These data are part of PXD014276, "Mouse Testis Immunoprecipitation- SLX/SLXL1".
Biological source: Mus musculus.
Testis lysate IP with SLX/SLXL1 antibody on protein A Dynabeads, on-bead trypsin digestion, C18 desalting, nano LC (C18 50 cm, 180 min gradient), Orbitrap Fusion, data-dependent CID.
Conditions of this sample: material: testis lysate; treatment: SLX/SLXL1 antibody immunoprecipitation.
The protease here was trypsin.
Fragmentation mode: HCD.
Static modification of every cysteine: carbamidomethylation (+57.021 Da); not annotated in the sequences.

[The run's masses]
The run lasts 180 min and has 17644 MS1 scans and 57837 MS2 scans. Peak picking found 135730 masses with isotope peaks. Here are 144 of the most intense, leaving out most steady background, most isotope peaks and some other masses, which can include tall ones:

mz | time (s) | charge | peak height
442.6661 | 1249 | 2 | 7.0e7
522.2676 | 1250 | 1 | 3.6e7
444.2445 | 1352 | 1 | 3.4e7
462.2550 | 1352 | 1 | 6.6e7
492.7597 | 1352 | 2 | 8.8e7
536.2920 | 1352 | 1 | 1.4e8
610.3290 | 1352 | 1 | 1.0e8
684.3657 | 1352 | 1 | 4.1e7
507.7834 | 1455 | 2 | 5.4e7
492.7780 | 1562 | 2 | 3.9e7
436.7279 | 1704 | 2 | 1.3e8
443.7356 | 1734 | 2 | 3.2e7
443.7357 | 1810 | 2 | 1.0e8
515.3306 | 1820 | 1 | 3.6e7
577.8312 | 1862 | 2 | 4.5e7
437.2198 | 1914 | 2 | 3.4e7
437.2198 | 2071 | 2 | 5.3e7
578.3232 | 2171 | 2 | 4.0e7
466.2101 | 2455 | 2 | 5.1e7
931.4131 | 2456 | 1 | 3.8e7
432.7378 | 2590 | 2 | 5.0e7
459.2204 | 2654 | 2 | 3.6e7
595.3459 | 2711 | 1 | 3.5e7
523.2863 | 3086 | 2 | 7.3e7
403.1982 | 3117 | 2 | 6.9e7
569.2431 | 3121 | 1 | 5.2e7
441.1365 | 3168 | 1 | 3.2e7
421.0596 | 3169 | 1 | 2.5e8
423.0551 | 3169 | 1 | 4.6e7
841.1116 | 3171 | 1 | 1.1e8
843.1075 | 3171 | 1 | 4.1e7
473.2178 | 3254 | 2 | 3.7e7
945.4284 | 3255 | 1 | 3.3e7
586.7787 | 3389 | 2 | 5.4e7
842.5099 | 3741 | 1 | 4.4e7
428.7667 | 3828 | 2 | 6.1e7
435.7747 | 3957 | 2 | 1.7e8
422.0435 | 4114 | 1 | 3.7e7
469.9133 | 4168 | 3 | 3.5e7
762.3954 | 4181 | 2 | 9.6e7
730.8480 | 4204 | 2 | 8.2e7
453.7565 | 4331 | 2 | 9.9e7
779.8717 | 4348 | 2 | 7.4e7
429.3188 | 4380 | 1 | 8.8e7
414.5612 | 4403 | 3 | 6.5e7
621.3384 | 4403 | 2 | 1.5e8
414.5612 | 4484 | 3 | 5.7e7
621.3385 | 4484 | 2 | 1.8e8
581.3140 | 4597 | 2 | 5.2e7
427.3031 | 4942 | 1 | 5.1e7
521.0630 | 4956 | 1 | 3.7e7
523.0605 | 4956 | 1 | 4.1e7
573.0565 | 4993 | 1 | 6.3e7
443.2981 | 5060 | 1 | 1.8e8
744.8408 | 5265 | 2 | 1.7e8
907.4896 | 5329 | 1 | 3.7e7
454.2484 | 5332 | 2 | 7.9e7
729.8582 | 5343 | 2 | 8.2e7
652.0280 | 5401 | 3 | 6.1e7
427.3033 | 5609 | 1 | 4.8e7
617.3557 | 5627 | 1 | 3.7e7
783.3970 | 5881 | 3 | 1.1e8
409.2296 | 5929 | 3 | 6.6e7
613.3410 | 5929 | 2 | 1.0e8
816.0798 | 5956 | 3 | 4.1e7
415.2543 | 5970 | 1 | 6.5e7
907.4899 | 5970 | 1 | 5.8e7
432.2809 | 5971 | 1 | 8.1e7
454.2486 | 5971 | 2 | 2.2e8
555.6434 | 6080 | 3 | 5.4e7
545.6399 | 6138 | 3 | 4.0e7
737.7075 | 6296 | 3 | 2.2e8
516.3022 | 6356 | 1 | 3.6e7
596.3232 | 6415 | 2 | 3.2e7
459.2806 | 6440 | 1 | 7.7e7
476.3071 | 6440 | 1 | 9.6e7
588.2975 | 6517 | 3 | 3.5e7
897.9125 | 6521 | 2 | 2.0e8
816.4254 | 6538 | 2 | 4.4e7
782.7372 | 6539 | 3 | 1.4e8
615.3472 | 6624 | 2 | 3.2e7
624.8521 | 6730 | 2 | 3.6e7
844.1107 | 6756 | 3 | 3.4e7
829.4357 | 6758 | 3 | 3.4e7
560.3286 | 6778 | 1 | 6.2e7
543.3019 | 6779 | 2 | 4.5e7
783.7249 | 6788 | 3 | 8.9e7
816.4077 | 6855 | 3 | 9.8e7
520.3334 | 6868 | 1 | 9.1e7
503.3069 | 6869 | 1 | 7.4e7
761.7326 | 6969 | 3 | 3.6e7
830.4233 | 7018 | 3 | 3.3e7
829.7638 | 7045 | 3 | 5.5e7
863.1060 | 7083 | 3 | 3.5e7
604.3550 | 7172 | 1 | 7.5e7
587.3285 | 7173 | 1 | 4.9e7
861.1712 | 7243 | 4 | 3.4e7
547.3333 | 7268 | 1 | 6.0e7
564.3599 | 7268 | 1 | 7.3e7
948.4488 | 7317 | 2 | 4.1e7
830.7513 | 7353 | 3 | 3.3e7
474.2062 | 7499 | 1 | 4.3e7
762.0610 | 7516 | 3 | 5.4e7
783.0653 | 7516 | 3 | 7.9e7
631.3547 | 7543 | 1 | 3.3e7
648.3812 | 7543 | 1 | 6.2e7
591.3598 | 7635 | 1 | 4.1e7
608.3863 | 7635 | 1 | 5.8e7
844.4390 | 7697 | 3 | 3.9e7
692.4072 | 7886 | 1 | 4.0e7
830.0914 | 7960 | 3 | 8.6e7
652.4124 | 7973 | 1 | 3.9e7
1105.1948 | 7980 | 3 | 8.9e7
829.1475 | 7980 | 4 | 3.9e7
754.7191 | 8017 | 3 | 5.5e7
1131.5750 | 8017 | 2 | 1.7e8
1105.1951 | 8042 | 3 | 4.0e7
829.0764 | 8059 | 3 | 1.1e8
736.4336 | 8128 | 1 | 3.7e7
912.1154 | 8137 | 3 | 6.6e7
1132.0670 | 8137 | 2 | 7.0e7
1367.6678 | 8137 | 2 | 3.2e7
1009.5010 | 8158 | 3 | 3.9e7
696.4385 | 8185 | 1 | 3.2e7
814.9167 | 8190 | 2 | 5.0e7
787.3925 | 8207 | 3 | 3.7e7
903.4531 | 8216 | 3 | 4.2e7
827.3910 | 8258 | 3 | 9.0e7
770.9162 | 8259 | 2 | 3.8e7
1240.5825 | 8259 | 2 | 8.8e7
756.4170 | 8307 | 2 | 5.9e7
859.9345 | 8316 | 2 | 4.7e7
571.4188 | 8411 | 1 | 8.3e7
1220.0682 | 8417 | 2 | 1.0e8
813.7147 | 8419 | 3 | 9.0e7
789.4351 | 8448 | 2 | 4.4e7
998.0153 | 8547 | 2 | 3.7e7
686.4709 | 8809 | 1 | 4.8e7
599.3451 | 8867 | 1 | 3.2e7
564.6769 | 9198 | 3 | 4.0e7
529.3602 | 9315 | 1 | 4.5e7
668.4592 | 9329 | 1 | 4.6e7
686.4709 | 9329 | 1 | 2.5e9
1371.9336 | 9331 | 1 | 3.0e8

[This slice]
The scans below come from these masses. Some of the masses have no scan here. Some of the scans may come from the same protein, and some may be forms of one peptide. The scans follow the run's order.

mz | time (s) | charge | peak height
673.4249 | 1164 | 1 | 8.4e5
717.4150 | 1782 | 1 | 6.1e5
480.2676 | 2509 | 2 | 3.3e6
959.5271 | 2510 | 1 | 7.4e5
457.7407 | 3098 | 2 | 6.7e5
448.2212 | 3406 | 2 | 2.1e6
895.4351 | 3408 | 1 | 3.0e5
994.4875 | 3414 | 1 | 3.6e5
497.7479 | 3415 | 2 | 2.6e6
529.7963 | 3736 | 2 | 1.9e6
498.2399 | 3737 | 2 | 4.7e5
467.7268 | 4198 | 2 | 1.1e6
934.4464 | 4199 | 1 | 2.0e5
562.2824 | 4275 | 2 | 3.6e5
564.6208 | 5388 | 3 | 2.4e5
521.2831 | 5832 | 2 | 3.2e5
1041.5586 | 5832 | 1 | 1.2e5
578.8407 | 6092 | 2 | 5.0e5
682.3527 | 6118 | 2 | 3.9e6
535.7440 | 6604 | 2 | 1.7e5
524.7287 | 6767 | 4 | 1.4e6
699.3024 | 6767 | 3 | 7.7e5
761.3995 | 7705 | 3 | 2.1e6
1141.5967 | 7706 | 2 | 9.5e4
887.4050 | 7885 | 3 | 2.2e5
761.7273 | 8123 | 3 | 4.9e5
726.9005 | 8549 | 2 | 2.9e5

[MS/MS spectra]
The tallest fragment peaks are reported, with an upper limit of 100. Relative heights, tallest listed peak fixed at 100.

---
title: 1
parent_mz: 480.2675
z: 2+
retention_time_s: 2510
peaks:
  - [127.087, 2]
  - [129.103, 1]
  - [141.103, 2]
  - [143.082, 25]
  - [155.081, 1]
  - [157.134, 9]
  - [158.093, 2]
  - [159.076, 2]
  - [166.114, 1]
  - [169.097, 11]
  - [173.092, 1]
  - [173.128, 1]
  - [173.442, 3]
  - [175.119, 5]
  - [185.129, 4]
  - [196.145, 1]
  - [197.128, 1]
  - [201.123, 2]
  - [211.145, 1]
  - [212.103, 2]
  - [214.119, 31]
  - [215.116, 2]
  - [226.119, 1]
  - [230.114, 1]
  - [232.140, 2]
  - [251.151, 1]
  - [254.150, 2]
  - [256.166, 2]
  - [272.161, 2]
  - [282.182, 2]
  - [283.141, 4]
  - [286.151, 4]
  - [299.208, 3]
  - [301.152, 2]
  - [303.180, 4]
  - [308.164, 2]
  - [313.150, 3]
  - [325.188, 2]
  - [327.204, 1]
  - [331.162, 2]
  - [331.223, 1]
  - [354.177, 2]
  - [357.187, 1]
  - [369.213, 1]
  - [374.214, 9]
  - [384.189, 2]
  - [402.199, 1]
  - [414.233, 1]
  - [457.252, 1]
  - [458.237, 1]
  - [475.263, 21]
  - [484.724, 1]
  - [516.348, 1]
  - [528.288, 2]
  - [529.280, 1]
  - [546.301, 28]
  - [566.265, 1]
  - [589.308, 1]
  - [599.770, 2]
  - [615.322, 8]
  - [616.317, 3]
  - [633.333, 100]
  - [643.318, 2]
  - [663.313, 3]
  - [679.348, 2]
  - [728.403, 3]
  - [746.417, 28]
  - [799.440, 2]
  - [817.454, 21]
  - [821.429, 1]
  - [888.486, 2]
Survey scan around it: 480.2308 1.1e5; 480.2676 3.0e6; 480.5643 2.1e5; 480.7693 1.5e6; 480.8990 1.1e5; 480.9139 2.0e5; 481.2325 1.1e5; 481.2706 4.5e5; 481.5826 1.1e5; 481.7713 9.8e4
Top candidate: AAALSATAAGR
Confidence: firm
Fragment matches: y1 at 175.119; y2 at 232.140; y3 at 303.180; y4 at 374.214; y5 at 475.263; y6 at 546.301; y7 at 633.333; y8 at 746.417; y9 at 817.454; y10 at 888.486; b2 at 143.082; b3 at 214.119; b4 at 327.204; b5 at 414.233; y1-NH3 at 158.093; y2-NH3 at 215.116; y3-NH3 at 286.151; y4-NH3 at 357.187; y5-H2O at 457.252; y5-NH3 at 458.237; y6-H2O at 528.288; y7-H2O at 615.322; y7-H2O(2+) at 308.164; y9-H2O at 799.440; a4 at 299.208; AT-H2O internal at 155.081; AL-CO internal at 157.134; SA internal at 159.076; AT internal at 173.092; LS-CO internal at 173.128; AL internal at 185.129; LS internal at 201.123; ALS-H2O internal at 254.150; AAL internal at 256.166; ALS internal at 272.161; TAAG internal at 301.152; SATA internal at 331.162

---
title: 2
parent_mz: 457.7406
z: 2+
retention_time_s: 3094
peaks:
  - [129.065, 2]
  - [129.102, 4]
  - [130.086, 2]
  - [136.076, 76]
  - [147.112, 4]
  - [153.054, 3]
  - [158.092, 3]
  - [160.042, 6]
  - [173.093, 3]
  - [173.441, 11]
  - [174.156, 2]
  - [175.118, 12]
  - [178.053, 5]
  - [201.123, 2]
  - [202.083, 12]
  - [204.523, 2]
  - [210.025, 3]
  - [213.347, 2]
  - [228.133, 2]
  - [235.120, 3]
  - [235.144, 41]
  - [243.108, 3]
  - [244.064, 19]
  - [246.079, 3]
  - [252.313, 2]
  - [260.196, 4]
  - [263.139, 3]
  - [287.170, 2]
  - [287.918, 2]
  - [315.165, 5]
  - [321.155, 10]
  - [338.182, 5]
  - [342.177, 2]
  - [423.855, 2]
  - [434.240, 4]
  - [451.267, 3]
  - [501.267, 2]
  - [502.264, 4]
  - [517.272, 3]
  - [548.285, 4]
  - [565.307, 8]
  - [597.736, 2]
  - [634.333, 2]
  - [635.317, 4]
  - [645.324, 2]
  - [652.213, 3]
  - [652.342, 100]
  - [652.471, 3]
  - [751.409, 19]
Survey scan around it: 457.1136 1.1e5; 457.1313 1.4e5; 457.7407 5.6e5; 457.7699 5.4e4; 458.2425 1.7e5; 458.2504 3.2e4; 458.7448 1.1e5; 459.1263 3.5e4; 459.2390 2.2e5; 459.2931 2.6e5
Top candidate: YVSNIYR
Confidence: firm
Fragment matches: y1 at 175.118; y2 at 338.182; y3 at 451.267; y4 at 565.307; y5 at 652.342; y6 at 751.409; b2 at 263.139; y1-NH3 at 158.092; y2-NH3 at 321.155; y3-NH3 at 434.240; y4-NH3 at 548.285; y5-H2O at 634.333; y5-NH3 at 635.317; a2 at 235.144; SN internal at 202.083; NI internal at 228.133; SNI internal at 315.165; immonium Y at 136.076

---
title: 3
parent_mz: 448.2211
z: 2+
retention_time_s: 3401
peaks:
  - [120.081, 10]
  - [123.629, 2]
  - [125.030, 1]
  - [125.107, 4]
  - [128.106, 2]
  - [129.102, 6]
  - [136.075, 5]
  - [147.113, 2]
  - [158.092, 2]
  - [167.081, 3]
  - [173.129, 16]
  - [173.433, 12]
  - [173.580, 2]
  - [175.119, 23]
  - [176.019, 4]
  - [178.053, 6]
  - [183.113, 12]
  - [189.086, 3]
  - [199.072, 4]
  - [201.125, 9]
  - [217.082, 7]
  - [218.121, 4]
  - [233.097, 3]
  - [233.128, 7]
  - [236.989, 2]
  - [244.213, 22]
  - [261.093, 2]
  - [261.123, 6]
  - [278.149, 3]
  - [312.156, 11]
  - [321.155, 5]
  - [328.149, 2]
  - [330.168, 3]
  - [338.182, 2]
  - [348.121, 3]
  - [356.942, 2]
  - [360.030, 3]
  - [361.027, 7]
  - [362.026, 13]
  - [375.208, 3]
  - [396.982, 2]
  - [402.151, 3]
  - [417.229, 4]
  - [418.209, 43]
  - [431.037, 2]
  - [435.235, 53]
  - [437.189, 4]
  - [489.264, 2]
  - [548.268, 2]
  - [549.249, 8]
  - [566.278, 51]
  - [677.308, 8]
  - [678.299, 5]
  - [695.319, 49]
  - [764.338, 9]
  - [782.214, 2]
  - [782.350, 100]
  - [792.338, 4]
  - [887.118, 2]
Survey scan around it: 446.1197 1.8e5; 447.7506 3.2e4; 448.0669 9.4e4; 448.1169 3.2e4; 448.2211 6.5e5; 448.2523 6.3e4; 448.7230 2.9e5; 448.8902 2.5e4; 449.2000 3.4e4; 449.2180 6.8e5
Top candidate: LSEMPYR
Confidence: firm
Fragment matches: y1 at 175.119; y2 at 338.182; y3 at 435.235; y4 at 566.278; y5 at 695.319; y6 at 782.350; b2 at 201.125; b3 at 330.168; y1-NH3 at 158.092; y2-NH3 at 321.155; y3-H2O at 417.229; y3-NH3 at 418.209; y4-H2O at 548.268; y4-NH3 at 549.249; y5-H2O at 677.308; y5-NH3 at 678.299; y6-H2O at 764.338; b2-H2O at 183.113; b3-H2O at 312.156; a2 at 173.129; SE-CO internal at 189.086; SE-H2O internal at 199.072; SE internal at 217.082; EM-CO internal at 233.097; PY-CO internal at 233.128; EM internal at 261.093; PY internal at 261.123; SEM internal at 348.121; immonium Y at 136.075

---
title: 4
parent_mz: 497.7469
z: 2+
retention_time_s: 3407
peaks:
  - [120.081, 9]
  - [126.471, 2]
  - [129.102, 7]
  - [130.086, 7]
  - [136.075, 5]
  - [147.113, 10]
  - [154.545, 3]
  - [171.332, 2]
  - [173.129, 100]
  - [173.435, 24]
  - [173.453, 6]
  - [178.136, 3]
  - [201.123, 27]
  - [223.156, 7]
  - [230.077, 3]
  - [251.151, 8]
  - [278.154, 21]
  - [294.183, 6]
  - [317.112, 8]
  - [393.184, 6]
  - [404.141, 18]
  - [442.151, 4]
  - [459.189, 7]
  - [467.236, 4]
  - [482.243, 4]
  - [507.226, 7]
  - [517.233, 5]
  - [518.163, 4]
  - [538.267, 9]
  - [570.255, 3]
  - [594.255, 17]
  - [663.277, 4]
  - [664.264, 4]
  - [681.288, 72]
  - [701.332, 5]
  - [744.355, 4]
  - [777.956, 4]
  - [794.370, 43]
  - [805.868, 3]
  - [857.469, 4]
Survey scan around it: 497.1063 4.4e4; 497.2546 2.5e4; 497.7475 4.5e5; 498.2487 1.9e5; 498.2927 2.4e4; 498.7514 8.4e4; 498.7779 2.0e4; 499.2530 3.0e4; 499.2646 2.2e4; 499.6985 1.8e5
Top candidate: SLISSNDMK
Confidence: firm
Fragment matches: y1 at 147.113; y2 at 278.154; y3 at 393.184; y4 at 507.226; y5 at 594.255; y6 at 681.288; y7 at 794.370; b2 at 201.123; y1-H2O at 129.102; y1-NH3 at 130.086; y6-H2O at 663.277; y6-NH3 at 664.264; a2 at 173.129; ND internal at 230.077; SND internal at 317.112; SSND internal at 404.141

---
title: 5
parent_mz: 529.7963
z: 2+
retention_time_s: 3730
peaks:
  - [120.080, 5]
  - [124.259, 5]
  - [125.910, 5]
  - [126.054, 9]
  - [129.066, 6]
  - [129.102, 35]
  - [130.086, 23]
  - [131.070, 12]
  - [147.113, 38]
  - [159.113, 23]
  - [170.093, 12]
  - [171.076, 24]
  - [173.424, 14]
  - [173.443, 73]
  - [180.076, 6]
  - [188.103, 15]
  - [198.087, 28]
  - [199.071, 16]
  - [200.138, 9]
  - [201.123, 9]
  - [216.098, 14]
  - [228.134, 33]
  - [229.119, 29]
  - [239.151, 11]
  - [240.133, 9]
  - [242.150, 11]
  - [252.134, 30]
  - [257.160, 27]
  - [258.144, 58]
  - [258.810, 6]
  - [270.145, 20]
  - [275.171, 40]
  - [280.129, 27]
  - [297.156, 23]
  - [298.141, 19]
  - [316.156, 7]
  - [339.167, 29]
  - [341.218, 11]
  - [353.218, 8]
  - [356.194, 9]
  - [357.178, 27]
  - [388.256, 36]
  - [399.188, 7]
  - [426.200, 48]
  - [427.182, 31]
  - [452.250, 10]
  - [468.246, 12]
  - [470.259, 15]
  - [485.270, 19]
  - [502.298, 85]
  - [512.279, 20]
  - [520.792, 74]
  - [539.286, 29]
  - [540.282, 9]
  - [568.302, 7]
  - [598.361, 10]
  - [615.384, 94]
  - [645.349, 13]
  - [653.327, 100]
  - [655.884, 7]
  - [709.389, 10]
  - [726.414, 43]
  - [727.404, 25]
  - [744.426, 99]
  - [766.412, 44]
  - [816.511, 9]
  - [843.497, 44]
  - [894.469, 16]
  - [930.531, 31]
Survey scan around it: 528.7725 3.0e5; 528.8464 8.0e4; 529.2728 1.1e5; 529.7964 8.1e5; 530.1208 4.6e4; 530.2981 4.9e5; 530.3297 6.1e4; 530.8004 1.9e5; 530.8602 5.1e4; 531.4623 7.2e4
Top candidate: QSVEINLQK
Confidence: firm
Fragment matches: y1 at 147.113; y2 at 275.171; y3 at 388.256; y4 at 502.298; y5 at 615.384; y6 at 744.426; y7 at 843.497; y8 at 930.531; b2 at 216.098; y1-H2O at 129.102; y1-NH3 at 130.086; y2-H2O at 257.160; y2-NH3 at 258.144; y4-NH3 at 485.270; y5-NH3 at 598.361; y6-H2O at 726.414; y6-NH3 at 727.404; b2-H2O at 198.087; b2-NH3 at 199.071; b3-H2O at 297.156; b3-NH3 at 298.141; b4-H2O at 426.200; b4-NH3 at 427.182; b5-H2O at 539.286; b6-H2O at 653.327; b7-H2O at 766.412; b8-H2O at 894.469; a2 at 188.103; precursor-H2O(2+) at 520.792; IN-CO internal at 200.138; VE-CO internal at 201.123; IN internal at 228.134; VE internal at 229.119; LQ internal at 242.150; EIN-H2O internal at 339.167; INL internal at 341.218; NLQ internal at 356.194; EIN internal at 357.178; EINL internal at 470.259

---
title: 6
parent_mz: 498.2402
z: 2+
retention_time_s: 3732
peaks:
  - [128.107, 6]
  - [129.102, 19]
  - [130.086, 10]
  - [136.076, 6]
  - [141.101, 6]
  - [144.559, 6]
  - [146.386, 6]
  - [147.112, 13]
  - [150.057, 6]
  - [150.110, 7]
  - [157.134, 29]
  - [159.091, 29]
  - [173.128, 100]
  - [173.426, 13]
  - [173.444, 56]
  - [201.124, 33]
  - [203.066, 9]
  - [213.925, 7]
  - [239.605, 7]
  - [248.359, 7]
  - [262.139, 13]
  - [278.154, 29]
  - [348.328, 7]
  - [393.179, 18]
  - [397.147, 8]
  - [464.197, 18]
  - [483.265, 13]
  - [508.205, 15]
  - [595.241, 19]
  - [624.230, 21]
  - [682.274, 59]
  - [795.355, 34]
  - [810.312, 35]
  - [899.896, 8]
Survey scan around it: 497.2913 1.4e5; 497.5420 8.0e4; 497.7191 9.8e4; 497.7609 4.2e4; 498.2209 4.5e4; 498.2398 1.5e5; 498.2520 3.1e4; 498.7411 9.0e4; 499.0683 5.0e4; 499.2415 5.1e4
Against scan 4, this peptide measures about 0.99 Da heavier. The peaks in common include that scan's b2, y1, y2 and y3. Moved by the same mass: that scan's y4 to 508.205, y5 to 595.241, y6 to 682.274, y7 to 795.355.
Top candidate: SLISSN[Deamidated]DMK
Confidence: firm
Fragment matches: y1 at 147.112; y2 at 278.154; y3 at 393.179; y4 at 508.205; y5 at 595.241; y6 at 682.274; y7 at 795.355; b2 at 201.124; y1-H2O at 129.102; y1-NH3 at 130.086; a2 at 173.128; SN[Deamidated] internal at 203.066

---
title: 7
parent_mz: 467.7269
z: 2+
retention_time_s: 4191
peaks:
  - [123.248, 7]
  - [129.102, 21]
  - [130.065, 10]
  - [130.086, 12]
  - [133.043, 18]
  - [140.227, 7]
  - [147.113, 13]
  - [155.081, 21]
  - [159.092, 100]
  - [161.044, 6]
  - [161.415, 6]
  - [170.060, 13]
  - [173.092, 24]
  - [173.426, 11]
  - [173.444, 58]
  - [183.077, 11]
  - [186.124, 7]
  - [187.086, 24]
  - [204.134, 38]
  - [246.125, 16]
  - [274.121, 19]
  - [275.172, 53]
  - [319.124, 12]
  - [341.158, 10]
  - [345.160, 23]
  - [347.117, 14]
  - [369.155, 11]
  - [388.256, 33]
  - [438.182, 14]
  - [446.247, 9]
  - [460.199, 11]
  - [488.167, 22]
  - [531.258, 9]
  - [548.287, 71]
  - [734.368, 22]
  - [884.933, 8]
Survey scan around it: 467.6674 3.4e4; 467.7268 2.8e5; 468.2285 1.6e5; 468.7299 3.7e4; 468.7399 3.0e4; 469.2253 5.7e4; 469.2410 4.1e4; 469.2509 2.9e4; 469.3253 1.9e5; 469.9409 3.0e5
Top candidate: EAWCLAGK
Confidence: firm
Fragment matches: y1 at 147.113; y2 at 204.134; y3 at 275.172; y4 at 388.256; y5 at 548.287; y6 at 734.368; y1-H2O at 129.102; y1-NH3 at 130.086; y2-H2O at 186.124; y5-NH3 at 531.258; b2-H2O at 183.077; b3-H2O at 369.155; a2 at 173.092; CL internal at 274.121; WC-CO internal at 319.124; CLA internal at 345.160; WC internal at 347.117; WCL internal at 460.199; immonium C(cam) at 133.043; immonium W at 159.092

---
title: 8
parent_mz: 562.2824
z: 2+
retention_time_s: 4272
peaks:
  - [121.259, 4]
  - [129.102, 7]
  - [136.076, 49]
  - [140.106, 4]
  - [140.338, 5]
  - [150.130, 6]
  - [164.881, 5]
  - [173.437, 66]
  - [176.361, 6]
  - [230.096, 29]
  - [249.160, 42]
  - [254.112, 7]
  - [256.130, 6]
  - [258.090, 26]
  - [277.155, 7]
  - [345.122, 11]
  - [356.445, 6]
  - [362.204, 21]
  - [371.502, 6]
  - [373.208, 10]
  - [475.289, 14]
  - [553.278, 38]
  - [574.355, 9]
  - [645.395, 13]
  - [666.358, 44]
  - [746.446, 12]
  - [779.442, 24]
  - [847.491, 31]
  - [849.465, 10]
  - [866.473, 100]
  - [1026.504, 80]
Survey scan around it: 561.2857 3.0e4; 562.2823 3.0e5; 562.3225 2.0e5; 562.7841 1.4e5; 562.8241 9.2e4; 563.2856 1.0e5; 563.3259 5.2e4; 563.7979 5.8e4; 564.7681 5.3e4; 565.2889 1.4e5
Top candidate: PCSLLSYQR
Confidence: firm
Fragment matches: y4 at 553.278; y5 at 666.358; y6 at 779.442; y7 at 866.473; y8 at 1026.504; b2 at 258.090; b3 at 345.122; a2 at 230.096; immonium Y at 136.076

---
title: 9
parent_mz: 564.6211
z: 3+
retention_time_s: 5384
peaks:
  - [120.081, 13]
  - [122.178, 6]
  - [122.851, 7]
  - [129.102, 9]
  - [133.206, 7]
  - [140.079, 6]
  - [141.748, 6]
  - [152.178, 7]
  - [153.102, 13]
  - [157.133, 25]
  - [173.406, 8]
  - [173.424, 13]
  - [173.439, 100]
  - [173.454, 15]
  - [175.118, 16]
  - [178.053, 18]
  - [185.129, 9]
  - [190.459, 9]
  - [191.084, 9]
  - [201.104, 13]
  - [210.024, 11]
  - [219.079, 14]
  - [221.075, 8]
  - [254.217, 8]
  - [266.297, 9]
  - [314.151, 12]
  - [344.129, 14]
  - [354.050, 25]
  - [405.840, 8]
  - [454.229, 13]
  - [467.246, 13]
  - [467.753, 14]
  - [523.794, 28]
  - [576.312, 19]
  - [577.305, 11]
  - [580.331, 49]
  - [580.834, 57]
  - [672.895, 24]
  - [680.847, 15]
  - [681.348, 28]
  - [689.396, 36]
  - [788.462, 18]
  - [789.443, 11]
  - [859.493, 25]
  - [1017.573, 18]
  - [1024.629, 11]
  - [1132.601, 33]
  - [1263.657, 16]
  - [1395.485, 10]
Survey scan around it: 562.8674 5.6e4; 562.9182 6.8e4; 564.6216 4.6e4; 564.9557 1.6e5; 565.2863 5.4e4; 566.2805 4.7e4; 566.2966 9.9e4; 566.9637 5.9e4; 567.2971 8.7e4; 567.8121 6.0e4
Top candidate: MSIPMDGTAVITKGDR
Confidence: firm
Fragment matches: y1 at 175.118; y5 at 576.312; y6 at 689.396; y7 at 788.462; y8 at 859.493; y10 at 1017.573; y11 at 1132.601; y12 at 1263.657; y13(2+) at 680.847; b2 at 219.079; b3-H2O at 314.151; a2 at 191.084; PMD internal at 344.129

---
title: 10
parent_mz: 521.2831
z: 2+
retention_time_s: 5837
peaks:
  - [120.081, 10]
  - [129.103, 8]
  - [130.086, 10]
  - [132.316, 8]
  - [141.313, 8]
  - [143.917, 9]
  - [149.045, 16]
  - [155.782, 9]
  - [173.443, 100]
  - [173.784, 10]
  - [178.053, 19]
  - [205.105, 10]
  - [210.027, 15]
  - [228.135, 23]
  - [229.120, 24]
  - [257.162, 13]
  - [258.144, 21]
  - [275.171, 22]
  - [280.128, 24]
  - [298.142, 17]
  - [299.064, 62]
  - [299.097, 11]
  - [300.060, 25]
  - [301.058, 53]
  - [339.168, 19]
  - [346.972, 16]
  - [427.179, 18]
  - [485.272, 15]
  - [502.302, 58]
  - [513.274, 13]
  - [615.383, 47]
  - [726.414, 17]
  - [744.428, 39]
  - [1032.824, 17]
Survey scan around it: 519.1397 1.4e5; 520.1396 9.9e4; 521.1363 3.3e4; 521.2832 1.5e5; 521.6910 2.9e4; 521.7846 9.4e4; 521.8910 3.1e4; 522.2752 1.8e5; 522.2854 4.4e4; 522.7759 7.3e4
Against scan 5, this peptide measures about 17.03 Da lighter. The peaks in common include scan 5's y2, y4, y5 and y6.
Top candidate: [Gln->pyro-Glu]-QSVEINLQK
Confidence: firm
Fragment matches: y2 at 275.171; y4 at 502.302; y5 at 615.383; y6 at 744.428; b3 at 298.142; b4 at 427.179; y1-H2O at 129.103; y1-NH3 at 130.086; y2-H2O at 257.162; y2-NH3 at 258.144; y4-NH3 at 485.272; y6-H2O at 726.414; b3-H2O at 280.128

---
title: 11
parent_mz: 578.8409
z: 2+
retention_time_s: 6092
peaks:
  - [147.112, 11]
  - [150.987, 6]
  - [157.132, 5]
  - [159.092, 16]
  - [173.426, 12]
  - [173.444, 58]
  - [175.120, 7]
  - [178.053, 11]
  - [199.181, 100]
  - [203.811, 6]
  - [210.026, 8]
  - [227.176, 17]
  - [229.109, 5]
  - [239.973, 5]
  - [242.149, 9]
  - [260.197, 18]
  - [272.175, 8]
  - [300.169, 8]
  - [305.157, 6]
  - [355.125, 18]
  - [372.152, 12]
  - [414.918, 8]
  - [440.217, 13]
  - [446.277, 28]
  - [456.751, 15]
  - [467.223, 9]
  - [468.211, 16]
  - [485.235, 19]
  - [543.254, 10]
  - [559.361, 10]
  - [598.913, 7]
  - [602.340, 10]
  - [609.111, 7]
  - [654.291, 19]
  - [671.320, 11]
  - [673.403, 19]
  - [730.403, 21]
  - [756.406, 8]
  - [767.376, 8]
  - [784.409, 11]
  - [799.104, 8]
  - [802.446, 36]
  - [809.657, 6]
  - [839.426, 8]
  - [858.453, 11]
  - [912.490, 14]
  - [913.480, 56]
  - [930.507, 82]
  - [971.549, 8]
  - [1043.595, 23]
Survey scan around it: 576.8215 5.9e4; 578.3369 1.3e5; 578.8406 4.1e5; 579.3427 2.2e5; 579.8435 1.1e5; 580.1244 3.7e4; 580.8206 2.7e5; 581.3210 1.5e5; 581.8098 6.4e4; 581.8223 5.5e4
Top candidate: IIQENLWLK
Confidence: firm
Fragment matches: y1 at 147.112; y2 at 260.197; y3 at 446.277; y4 at 559.361; y5 at 673.403; y6 at 802.446; y7 at 930.507; y8 at 1043.595; b2 at 227.176; y7-H2O at 912.490; y7-NH3 at 913.480; y7-H2O(2+) at 456.751; a2 at 199.181; IQ internal at 242.149; LW-CO internal at 272.175; LW internal at 300.169; QEN internal at 372.152; IQEN internal at 485.235; ENLW internal at 543.254; immonium W at 159.092

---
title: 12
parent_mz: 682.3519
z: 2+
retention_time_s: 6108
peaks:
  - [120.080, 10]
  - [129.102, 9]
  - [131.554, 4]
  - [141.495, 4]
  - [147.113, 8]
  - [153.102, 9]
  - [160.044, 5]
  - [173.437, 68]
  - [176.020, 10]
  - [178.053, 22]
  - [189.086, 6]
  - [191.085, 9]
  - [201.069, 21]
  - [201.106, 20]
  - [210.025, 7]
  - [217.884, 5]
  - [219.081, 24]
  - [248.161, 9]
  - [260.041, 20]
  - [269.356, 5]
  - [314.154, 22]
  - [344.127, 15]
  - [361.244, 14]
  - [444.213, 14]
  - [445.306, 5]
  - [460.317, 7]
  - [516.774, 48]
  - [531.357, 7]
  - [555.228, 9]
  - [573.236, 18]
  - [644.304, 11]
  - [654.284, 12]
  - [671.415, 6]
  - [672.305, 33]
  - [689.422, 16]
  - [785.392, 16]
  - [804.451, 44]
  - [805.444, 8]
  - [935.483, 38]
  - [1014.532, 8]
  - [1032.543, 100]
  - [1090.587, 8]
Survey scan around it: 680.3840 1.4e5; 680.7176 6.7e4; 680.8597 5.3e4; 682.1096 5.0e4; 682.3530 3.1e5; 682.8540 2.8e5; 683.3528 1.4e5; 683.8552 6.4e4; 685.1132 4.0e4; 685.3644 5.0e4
Relative to scan 9, the neutral mass is about 328.15 Da lighter. Shared peaks include scan 9's b2. Moved by the same mass: scan 9's y5 to 248.161 (y2 here), y6 to 361.244 (y3 here), y7 to 460.317 (y4 here), y10 to 689.422 (y7 here), y11 to 804.451 (y8 here).
Top candidate: MSIPMDGTAVITK
Confidence: firm
Fragment matches: y1 at 147.113; y2 at 248.161; y3 at 361.244; y4 at 460.317; y5 at 531.357; y7 at 689.422; y8 at 804.451; y9 at 935.483; y10 at 1032.543; y10(2+) at 516.774; b2 at 219.081; y1-H2O at 129.102; y7-H2O at 671.415; y10-H2O at 1014.532; b2-H2O at 201.069; b3-H2O at 314.154; a2 at 191.085; PMD internal at 344.127; PMDGTA internal at 573.236

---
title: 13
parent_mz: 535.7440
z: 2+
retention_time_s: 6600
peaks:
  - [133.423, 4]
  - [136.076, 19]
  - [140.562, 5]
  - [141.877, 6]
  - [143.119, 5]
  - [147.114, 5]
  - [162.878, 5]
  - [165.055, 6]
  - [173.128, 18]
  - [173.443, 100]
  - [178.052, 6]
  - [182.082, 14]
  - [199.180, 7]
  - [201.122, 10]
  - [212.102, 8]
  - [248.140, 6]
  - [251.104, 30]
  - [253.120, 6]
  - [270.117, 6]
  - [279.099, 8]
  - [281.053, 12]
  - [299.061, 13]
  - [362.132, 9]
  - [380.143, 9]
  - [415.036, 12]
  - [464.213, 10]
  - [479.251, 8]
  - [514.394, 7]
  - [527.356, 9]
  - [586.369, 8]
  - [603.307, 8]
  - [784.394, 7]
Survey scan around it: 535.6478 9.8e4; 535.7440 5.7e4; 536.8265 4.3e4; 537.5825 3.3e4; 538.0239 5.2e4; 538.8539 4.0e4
Top candidate: DYTINPNAY
Confidence: firm
Fragment matches: y1 at 182.082; y2 at 253.120; y4 at 464.213; b2 at 279.099; b3 at 380.143; b3-H2O at 362.132; a2 at 251.104; immonium Y at 136.076

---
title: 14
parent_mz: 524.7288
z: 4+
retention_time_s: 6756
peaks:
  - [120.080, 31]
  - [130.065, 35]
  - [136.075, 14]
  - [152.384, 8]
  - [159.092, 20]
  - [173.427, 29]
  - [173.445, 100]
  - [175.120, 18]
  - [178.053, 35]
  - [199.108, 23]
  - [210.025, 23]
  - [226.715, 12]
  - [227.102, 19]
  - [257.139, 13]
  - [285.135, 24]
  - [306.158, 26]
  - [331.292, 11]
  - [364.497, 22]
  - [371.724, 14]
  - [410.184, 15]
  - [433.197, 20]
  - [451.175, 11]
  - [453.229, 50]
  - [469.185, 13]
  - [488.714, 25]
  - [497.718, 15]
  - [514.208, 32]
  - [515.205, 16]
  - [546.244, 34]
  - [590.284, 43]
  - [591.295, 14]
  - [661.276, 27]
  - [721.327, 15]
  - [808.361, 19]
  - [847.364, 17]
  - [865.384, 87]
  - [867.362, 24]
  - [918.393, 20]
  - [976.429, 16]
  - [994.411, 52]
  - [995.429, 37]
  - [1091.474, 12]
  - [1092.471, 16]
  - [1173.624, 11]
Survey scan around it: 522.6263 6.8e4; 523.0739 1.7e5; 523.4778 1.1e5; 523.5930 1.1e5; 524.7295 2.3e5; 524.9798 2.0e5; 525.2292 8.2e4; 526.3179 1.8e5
Top candidate: DNFHFWASPEGSMHFMR
Confidence: firm
Fragment matches: y1 at 175.120; y2 at 306.158; y3 at 453.229; y4 at 590.284; y5 at 721.327; y6 at 808.361; y7 at 865.384; y7(2+) at 433.197; y8 at 994.411; y8(2+) at 497.718; y9 at 1091.474; y9(2+) at 546.244; y9(3+) at 364.497; b4 at 514.208; b5 at 661.276; b6 at 847.364; b7 at 918.393; y8-H2O at 976.429; y8-H2O(2+) at 488.714; PE-CO internal at 199.108; PE internal at 227.102; FH-CO internal at 257.139; FH internal at 285.135; immonium F at 120.080; immonium W at 159.092; y9 iso1 at 1092.471

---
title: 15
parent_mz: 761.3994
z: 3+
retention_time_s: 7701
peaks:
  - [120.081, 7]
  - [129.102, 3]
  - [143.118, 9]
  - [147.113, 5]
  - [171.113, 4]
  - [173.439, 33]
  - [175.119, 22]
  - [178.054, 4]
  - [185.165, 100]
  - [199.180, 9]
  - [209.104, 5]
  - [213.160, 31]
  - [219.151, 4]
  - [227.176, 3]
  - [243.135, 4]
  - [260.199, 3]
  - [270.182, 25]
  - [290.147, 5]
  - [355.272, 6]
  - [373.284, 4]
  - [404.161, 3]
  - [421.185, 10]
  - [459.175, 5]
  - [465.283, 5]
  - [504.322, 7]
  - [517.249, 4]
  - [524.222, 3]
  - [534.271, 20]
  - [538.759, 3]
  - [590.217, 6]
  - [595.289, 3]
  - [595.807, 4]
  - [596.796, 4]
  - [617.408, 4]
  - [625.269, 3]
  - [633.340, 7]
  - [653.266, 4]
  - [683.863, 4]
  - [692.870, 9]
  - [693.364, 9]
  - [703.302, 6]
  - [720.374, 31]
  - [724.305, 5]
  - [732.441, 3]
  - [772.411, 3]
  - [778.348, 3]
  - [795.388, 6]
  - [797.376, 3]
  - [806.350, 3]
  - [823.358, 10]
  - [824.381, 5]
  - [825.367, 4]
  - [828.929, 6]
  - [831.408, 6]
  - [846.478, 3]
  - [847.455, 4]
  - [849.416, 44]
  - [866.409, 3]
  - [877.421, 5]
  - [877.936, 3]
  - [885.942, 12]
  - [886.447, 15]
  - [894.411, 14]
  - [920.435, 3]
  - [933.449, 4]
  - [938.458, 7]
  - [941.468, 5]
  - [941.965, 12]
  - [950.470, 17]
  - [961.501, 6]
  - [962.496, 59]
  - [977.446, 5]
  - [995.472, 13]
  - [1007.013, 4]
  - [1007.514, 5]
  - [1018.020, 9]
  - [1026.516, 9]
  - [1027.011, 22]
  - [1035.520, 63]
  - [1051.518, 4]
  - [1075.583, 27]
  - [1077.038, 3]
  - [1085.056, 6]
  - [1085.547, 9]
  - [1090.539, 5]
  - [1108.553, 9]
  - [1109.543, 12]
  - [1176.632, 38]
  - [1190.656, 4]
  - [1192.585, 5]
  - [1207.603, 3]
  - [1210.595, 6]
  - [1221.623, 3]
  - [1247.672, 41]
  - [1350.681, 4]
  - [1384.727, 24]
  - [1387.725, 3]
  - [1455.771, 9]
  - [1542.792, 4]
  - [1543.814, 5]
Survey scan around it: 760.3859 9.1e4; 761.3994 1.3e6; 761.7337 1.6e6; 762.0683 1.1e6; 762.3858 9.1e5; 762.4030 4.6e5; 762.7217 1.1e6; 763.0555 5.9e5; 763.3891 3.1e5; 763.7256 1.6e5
Top candidate: LVGLENNSAHATLIESVLMDR
Confidence: firm
Fragment matches: y1 at 175.119; y2 at 290.147; y3 at 421.185; y4 at 534.271; y5 at 633.340; y6 at 720.374; y7 at 849.416; y8 at 962.496; y9 at 1075.583; y10 at 1176.632; y11 at 1247.672; y12 at 1384.727; y12(2+) at 692.870; y13 at 1455.771; y14 at 1542.792; y15(2+) at 828.929; y16(2+) at 885.942; y17(2+) at 950.470; y18(2+) at 1007.013; y20(2+) at 1085.056; b2 at 213.160; b3 at 270.182; b10 at 1035.520; b12 at 1207.603; y3-NH3 at 404.161; y4-NH3 at 517.249; y7-H2O at 831.408; y12-H2O(2+) at 683.863; y17-H2O(2+) at 941.468; y17-NH3(2+) at 941.965; y19-H2O(2+) at 1026.516; y19-NH3(2+) at 1027.011; a2 at 185.165; GL-CO internal at 143.118; GL internal at 171.113; LI-CO internal at 199.180; AH internal at 209.104; LI internal at 227.176; LE internal at 243.135; y16(2+) iso1 at 886.447; y18(2+) iso1 at 1007.514

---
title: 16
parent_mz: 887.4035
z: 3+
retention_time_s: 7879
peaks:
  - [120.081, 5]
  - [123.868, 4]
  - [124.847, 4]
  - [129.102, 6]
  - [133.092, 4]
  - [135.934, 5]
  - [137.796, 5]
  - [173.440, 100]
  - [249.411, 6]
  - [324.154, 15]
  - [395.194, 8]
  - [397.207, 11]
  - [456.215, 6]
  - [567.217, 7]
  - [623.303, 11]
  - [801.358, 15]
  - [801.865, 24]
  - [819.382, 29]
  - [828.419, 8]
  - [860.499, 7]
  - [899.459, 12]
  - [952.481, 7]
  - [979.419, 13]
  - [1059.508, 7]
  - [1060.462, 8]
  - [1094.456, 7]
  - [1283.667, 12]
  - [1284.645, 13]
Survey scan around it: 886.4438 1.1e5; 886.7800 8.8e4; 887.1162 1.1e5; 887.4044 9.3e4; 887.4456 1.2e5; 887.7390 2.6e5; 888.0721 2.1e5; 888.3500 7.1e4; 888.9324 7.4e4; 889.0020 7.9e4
Top candidate: IGEWQTLACPPEALDCPACCLAK
Confidence: good
Fragment matches: y7 at 819.382; y8 at 979.419; y9 at 1094.456; y14(2+) at 801.358; b7 at 828.419; b8 at 899.459; b9 at 1059.508; y1-H2O at 129.102; PPE internal at 324.154; PPEA internal at 395.194; PPEALD internal at 623.303; y14(2+) iso1 at 801.865

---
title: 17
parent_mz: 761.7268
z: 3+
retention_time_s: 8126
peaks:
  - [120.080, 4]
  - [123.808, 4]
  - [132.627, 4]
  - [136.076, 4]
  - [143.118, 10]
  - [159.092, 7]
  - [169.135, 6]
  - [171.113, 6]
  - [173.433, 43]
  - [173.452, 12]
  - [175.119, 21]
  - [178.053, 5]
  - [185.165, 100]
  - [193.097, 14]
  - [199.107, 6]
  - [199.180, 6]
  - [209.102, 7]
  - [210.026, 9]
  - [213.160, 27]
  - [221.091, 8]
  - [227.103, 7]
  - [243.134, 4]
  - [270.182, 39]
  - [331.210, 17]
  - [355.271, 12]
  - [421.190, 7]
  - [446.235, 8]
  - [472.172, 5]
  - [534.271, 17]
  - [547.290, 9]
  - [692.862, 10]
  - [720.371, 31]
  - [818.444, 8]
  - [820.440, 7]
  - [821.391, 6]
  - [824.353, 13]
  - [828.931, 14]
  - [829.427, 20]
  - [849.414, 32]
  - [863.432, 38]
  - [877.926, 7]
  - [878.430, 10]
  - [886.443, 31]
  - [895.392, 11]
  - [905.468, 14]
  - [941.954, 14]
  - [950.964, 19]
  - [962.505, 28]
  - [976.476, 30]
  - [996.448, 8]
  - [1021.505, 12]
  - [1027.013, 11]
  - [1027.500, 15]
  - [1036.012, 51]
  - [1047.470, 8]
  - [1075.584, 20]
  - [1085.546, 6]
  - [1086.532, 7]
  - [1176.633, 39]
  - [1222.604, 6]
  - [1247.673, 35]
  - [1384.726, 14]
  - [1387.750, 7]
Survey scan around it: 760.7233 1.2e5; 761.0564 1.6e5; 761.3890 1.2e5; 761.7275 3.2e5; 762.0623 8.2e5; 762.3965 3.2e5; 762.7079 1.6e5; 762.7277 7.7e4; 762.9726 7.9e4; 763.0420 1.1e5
Compared with scan 15, this peptide measures about 0.98 Da heavier. Recurring here: that scan's y7, y8, y9, y10, y11, y12, y12(2+) and y15(2+). Moved by the same mass, divided by the ion's charge: scan 15's y16(2+) to 886.443, y17(2+) to 950.964, y20(2+) to 1085.546.
Top candidate: LVGLEN[Deamidated]NSAHATLIESVLMDR
Confidence: fair
Alternatives: LVGLENN[Deamidated]SAHATLIESVLMDR [speculative]
Fragment matches (top candidate): y1 at 175.119; y3 at 421.190; y4 at 534.271; y6 at 720.371; y7 at 849.414; y8 at 962.505; y9 at 1075.584; y10 at 1176.633; y11 at 1247.673; y12 at 1384.726; y12(2+) at 692.862; y15(2+) at 828.931; y16(2+) at 886.443; y17(2+) at 950.964; y19(2+) at 1036.012; y20(2+) at 1085.546; b2 at 213.160; b3 at 270.182; y16-NH3(2+) at 877.926; y17-H2O(2+) at 941.954; y19-H2O(2+) at 1027.013; y19-NH3(2+) at 1027.500; a2 at 185.165; GL-CO internal at 143.118; GL internal at 171.113; AH internal at 209.102; LE internal at 243.134; y15(2+) iso1 at 829.427; y16-NH3(2+) iso1 at 878.430

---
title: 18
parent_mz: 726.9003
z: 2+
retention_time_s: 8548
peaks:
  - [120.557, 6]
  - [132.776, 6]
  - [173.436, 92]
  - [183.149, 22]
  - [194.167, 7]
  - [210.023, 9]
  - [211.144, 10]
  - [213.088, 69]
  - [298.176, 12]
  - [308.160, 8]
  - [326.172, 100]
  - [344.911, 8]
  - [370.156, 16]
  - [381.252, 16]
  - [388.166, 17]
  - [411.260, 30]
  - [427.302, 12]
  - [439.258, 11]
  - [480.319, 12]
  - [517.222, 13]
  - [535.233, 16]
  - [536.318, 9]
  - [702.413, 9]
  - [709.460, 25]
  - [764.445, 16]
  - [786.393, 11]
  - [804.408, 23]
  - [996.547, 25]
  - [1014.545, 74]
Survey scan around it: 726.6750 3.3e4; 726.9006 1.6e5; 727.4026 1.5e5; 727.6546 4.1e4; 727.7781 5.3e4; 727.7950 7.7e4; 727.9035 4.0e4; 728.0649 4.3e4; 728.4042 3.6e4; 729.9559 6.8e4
Top candidate: LPDLPIGLVFHTM
Confidence: firm
Fragment matches: y3 at 388.166; y4 at 535.233; y7 at 804.408; y9 at 1014.545; b2 at 211.144; b3 at 326.172; b4 at 439.258; y3-H2O at 370.156; y4-H2O at 517.222; y7-H2O at 786.393; b3-H2O at 308.160; a2 at 183.149; a3 at 298.176; a4 at 411.260; PD internal at 213.088; LPIG internal at 381.252; PIGLV internal at 480.319

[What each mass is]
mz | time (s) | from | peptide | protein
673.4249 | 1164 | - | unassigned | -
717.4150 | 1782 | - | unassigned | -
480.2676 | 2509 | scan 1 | AAALSATAAGR | Ccin
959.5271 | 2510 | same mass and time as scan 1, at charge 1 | AAALSATAAGR | Ccin
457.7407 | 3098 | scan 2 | YVSNIYR | Ccin
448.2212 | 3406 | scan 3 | LSEMPYR | Ccin
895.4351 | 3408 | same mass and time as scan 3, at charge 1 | LSEMPYR | Ccin
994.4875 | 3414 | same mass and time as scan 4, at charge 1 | SLISSNDMK | Ccin
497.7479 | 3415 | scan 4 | SLISSNDMK | Ccin
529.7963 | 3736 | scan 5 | QSVEINLQK | Ccin
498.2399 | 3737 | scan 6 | SLISSN[Deamidated]DMK | Ccin
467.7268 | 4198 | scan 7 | EAWCLAGK | Ccin
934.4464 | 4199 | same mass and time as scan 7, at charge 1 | EAWCLAGK | Ccin
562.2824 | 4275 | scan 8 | PCSLLSYQR | Ccin
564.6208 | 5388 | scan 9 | MSIPMDGTAVITKGDR | Ccin
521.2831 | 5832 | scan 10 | [Gln->pyro-Glu]-QSVEINLQK | Ccin
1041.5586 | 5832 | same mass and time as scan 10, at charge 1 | [Gln->pyro-Glu]-QSVEINLQK | Ccin
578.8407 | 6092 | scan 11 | IIQENLWLK | Ccin
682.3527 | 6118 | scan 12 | MSIPMDGTAVITK | Ccin
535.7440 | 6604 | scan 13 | DYTINPNAY | Ccin
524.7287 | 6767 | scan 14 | DNFHFWASPEGSMHFMR | Ccin
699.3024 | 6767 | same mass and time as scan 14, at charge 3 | DNFHFWASPEGSMHFMR | Ccin
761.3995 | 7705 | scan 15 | LVGLENNSAHATLIESVLMDR | Ccin
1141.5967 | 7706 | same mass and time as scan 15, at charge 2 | LVGLENNSAHATLIESVLMDR | Ccin
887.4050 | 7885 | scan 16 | IGEWQTLACPPEALDCPACCLAK | Ccin
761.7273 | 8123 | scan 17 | LVGLEN[Deamidated]NSAHATLIESVLMDR (site uncertain) | Ccin
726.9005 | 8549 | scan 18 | LPDLPIGLVFHTM | Ccin

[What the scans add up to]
- Scans 1, 2, 3, 4, 5, 6, 7, 8, 9, 10, 11, 12, 13, 14, 15, 16, 17 and 18: 15 peptides of Calicin (Ccin, Q8CDE2). These scans cover residues 55-63, 158-174, 240-260, 265-273, 301-327, 358-370, 389-395, 401-424, 486-494, 543-551 and 557-579 of its 588 residues.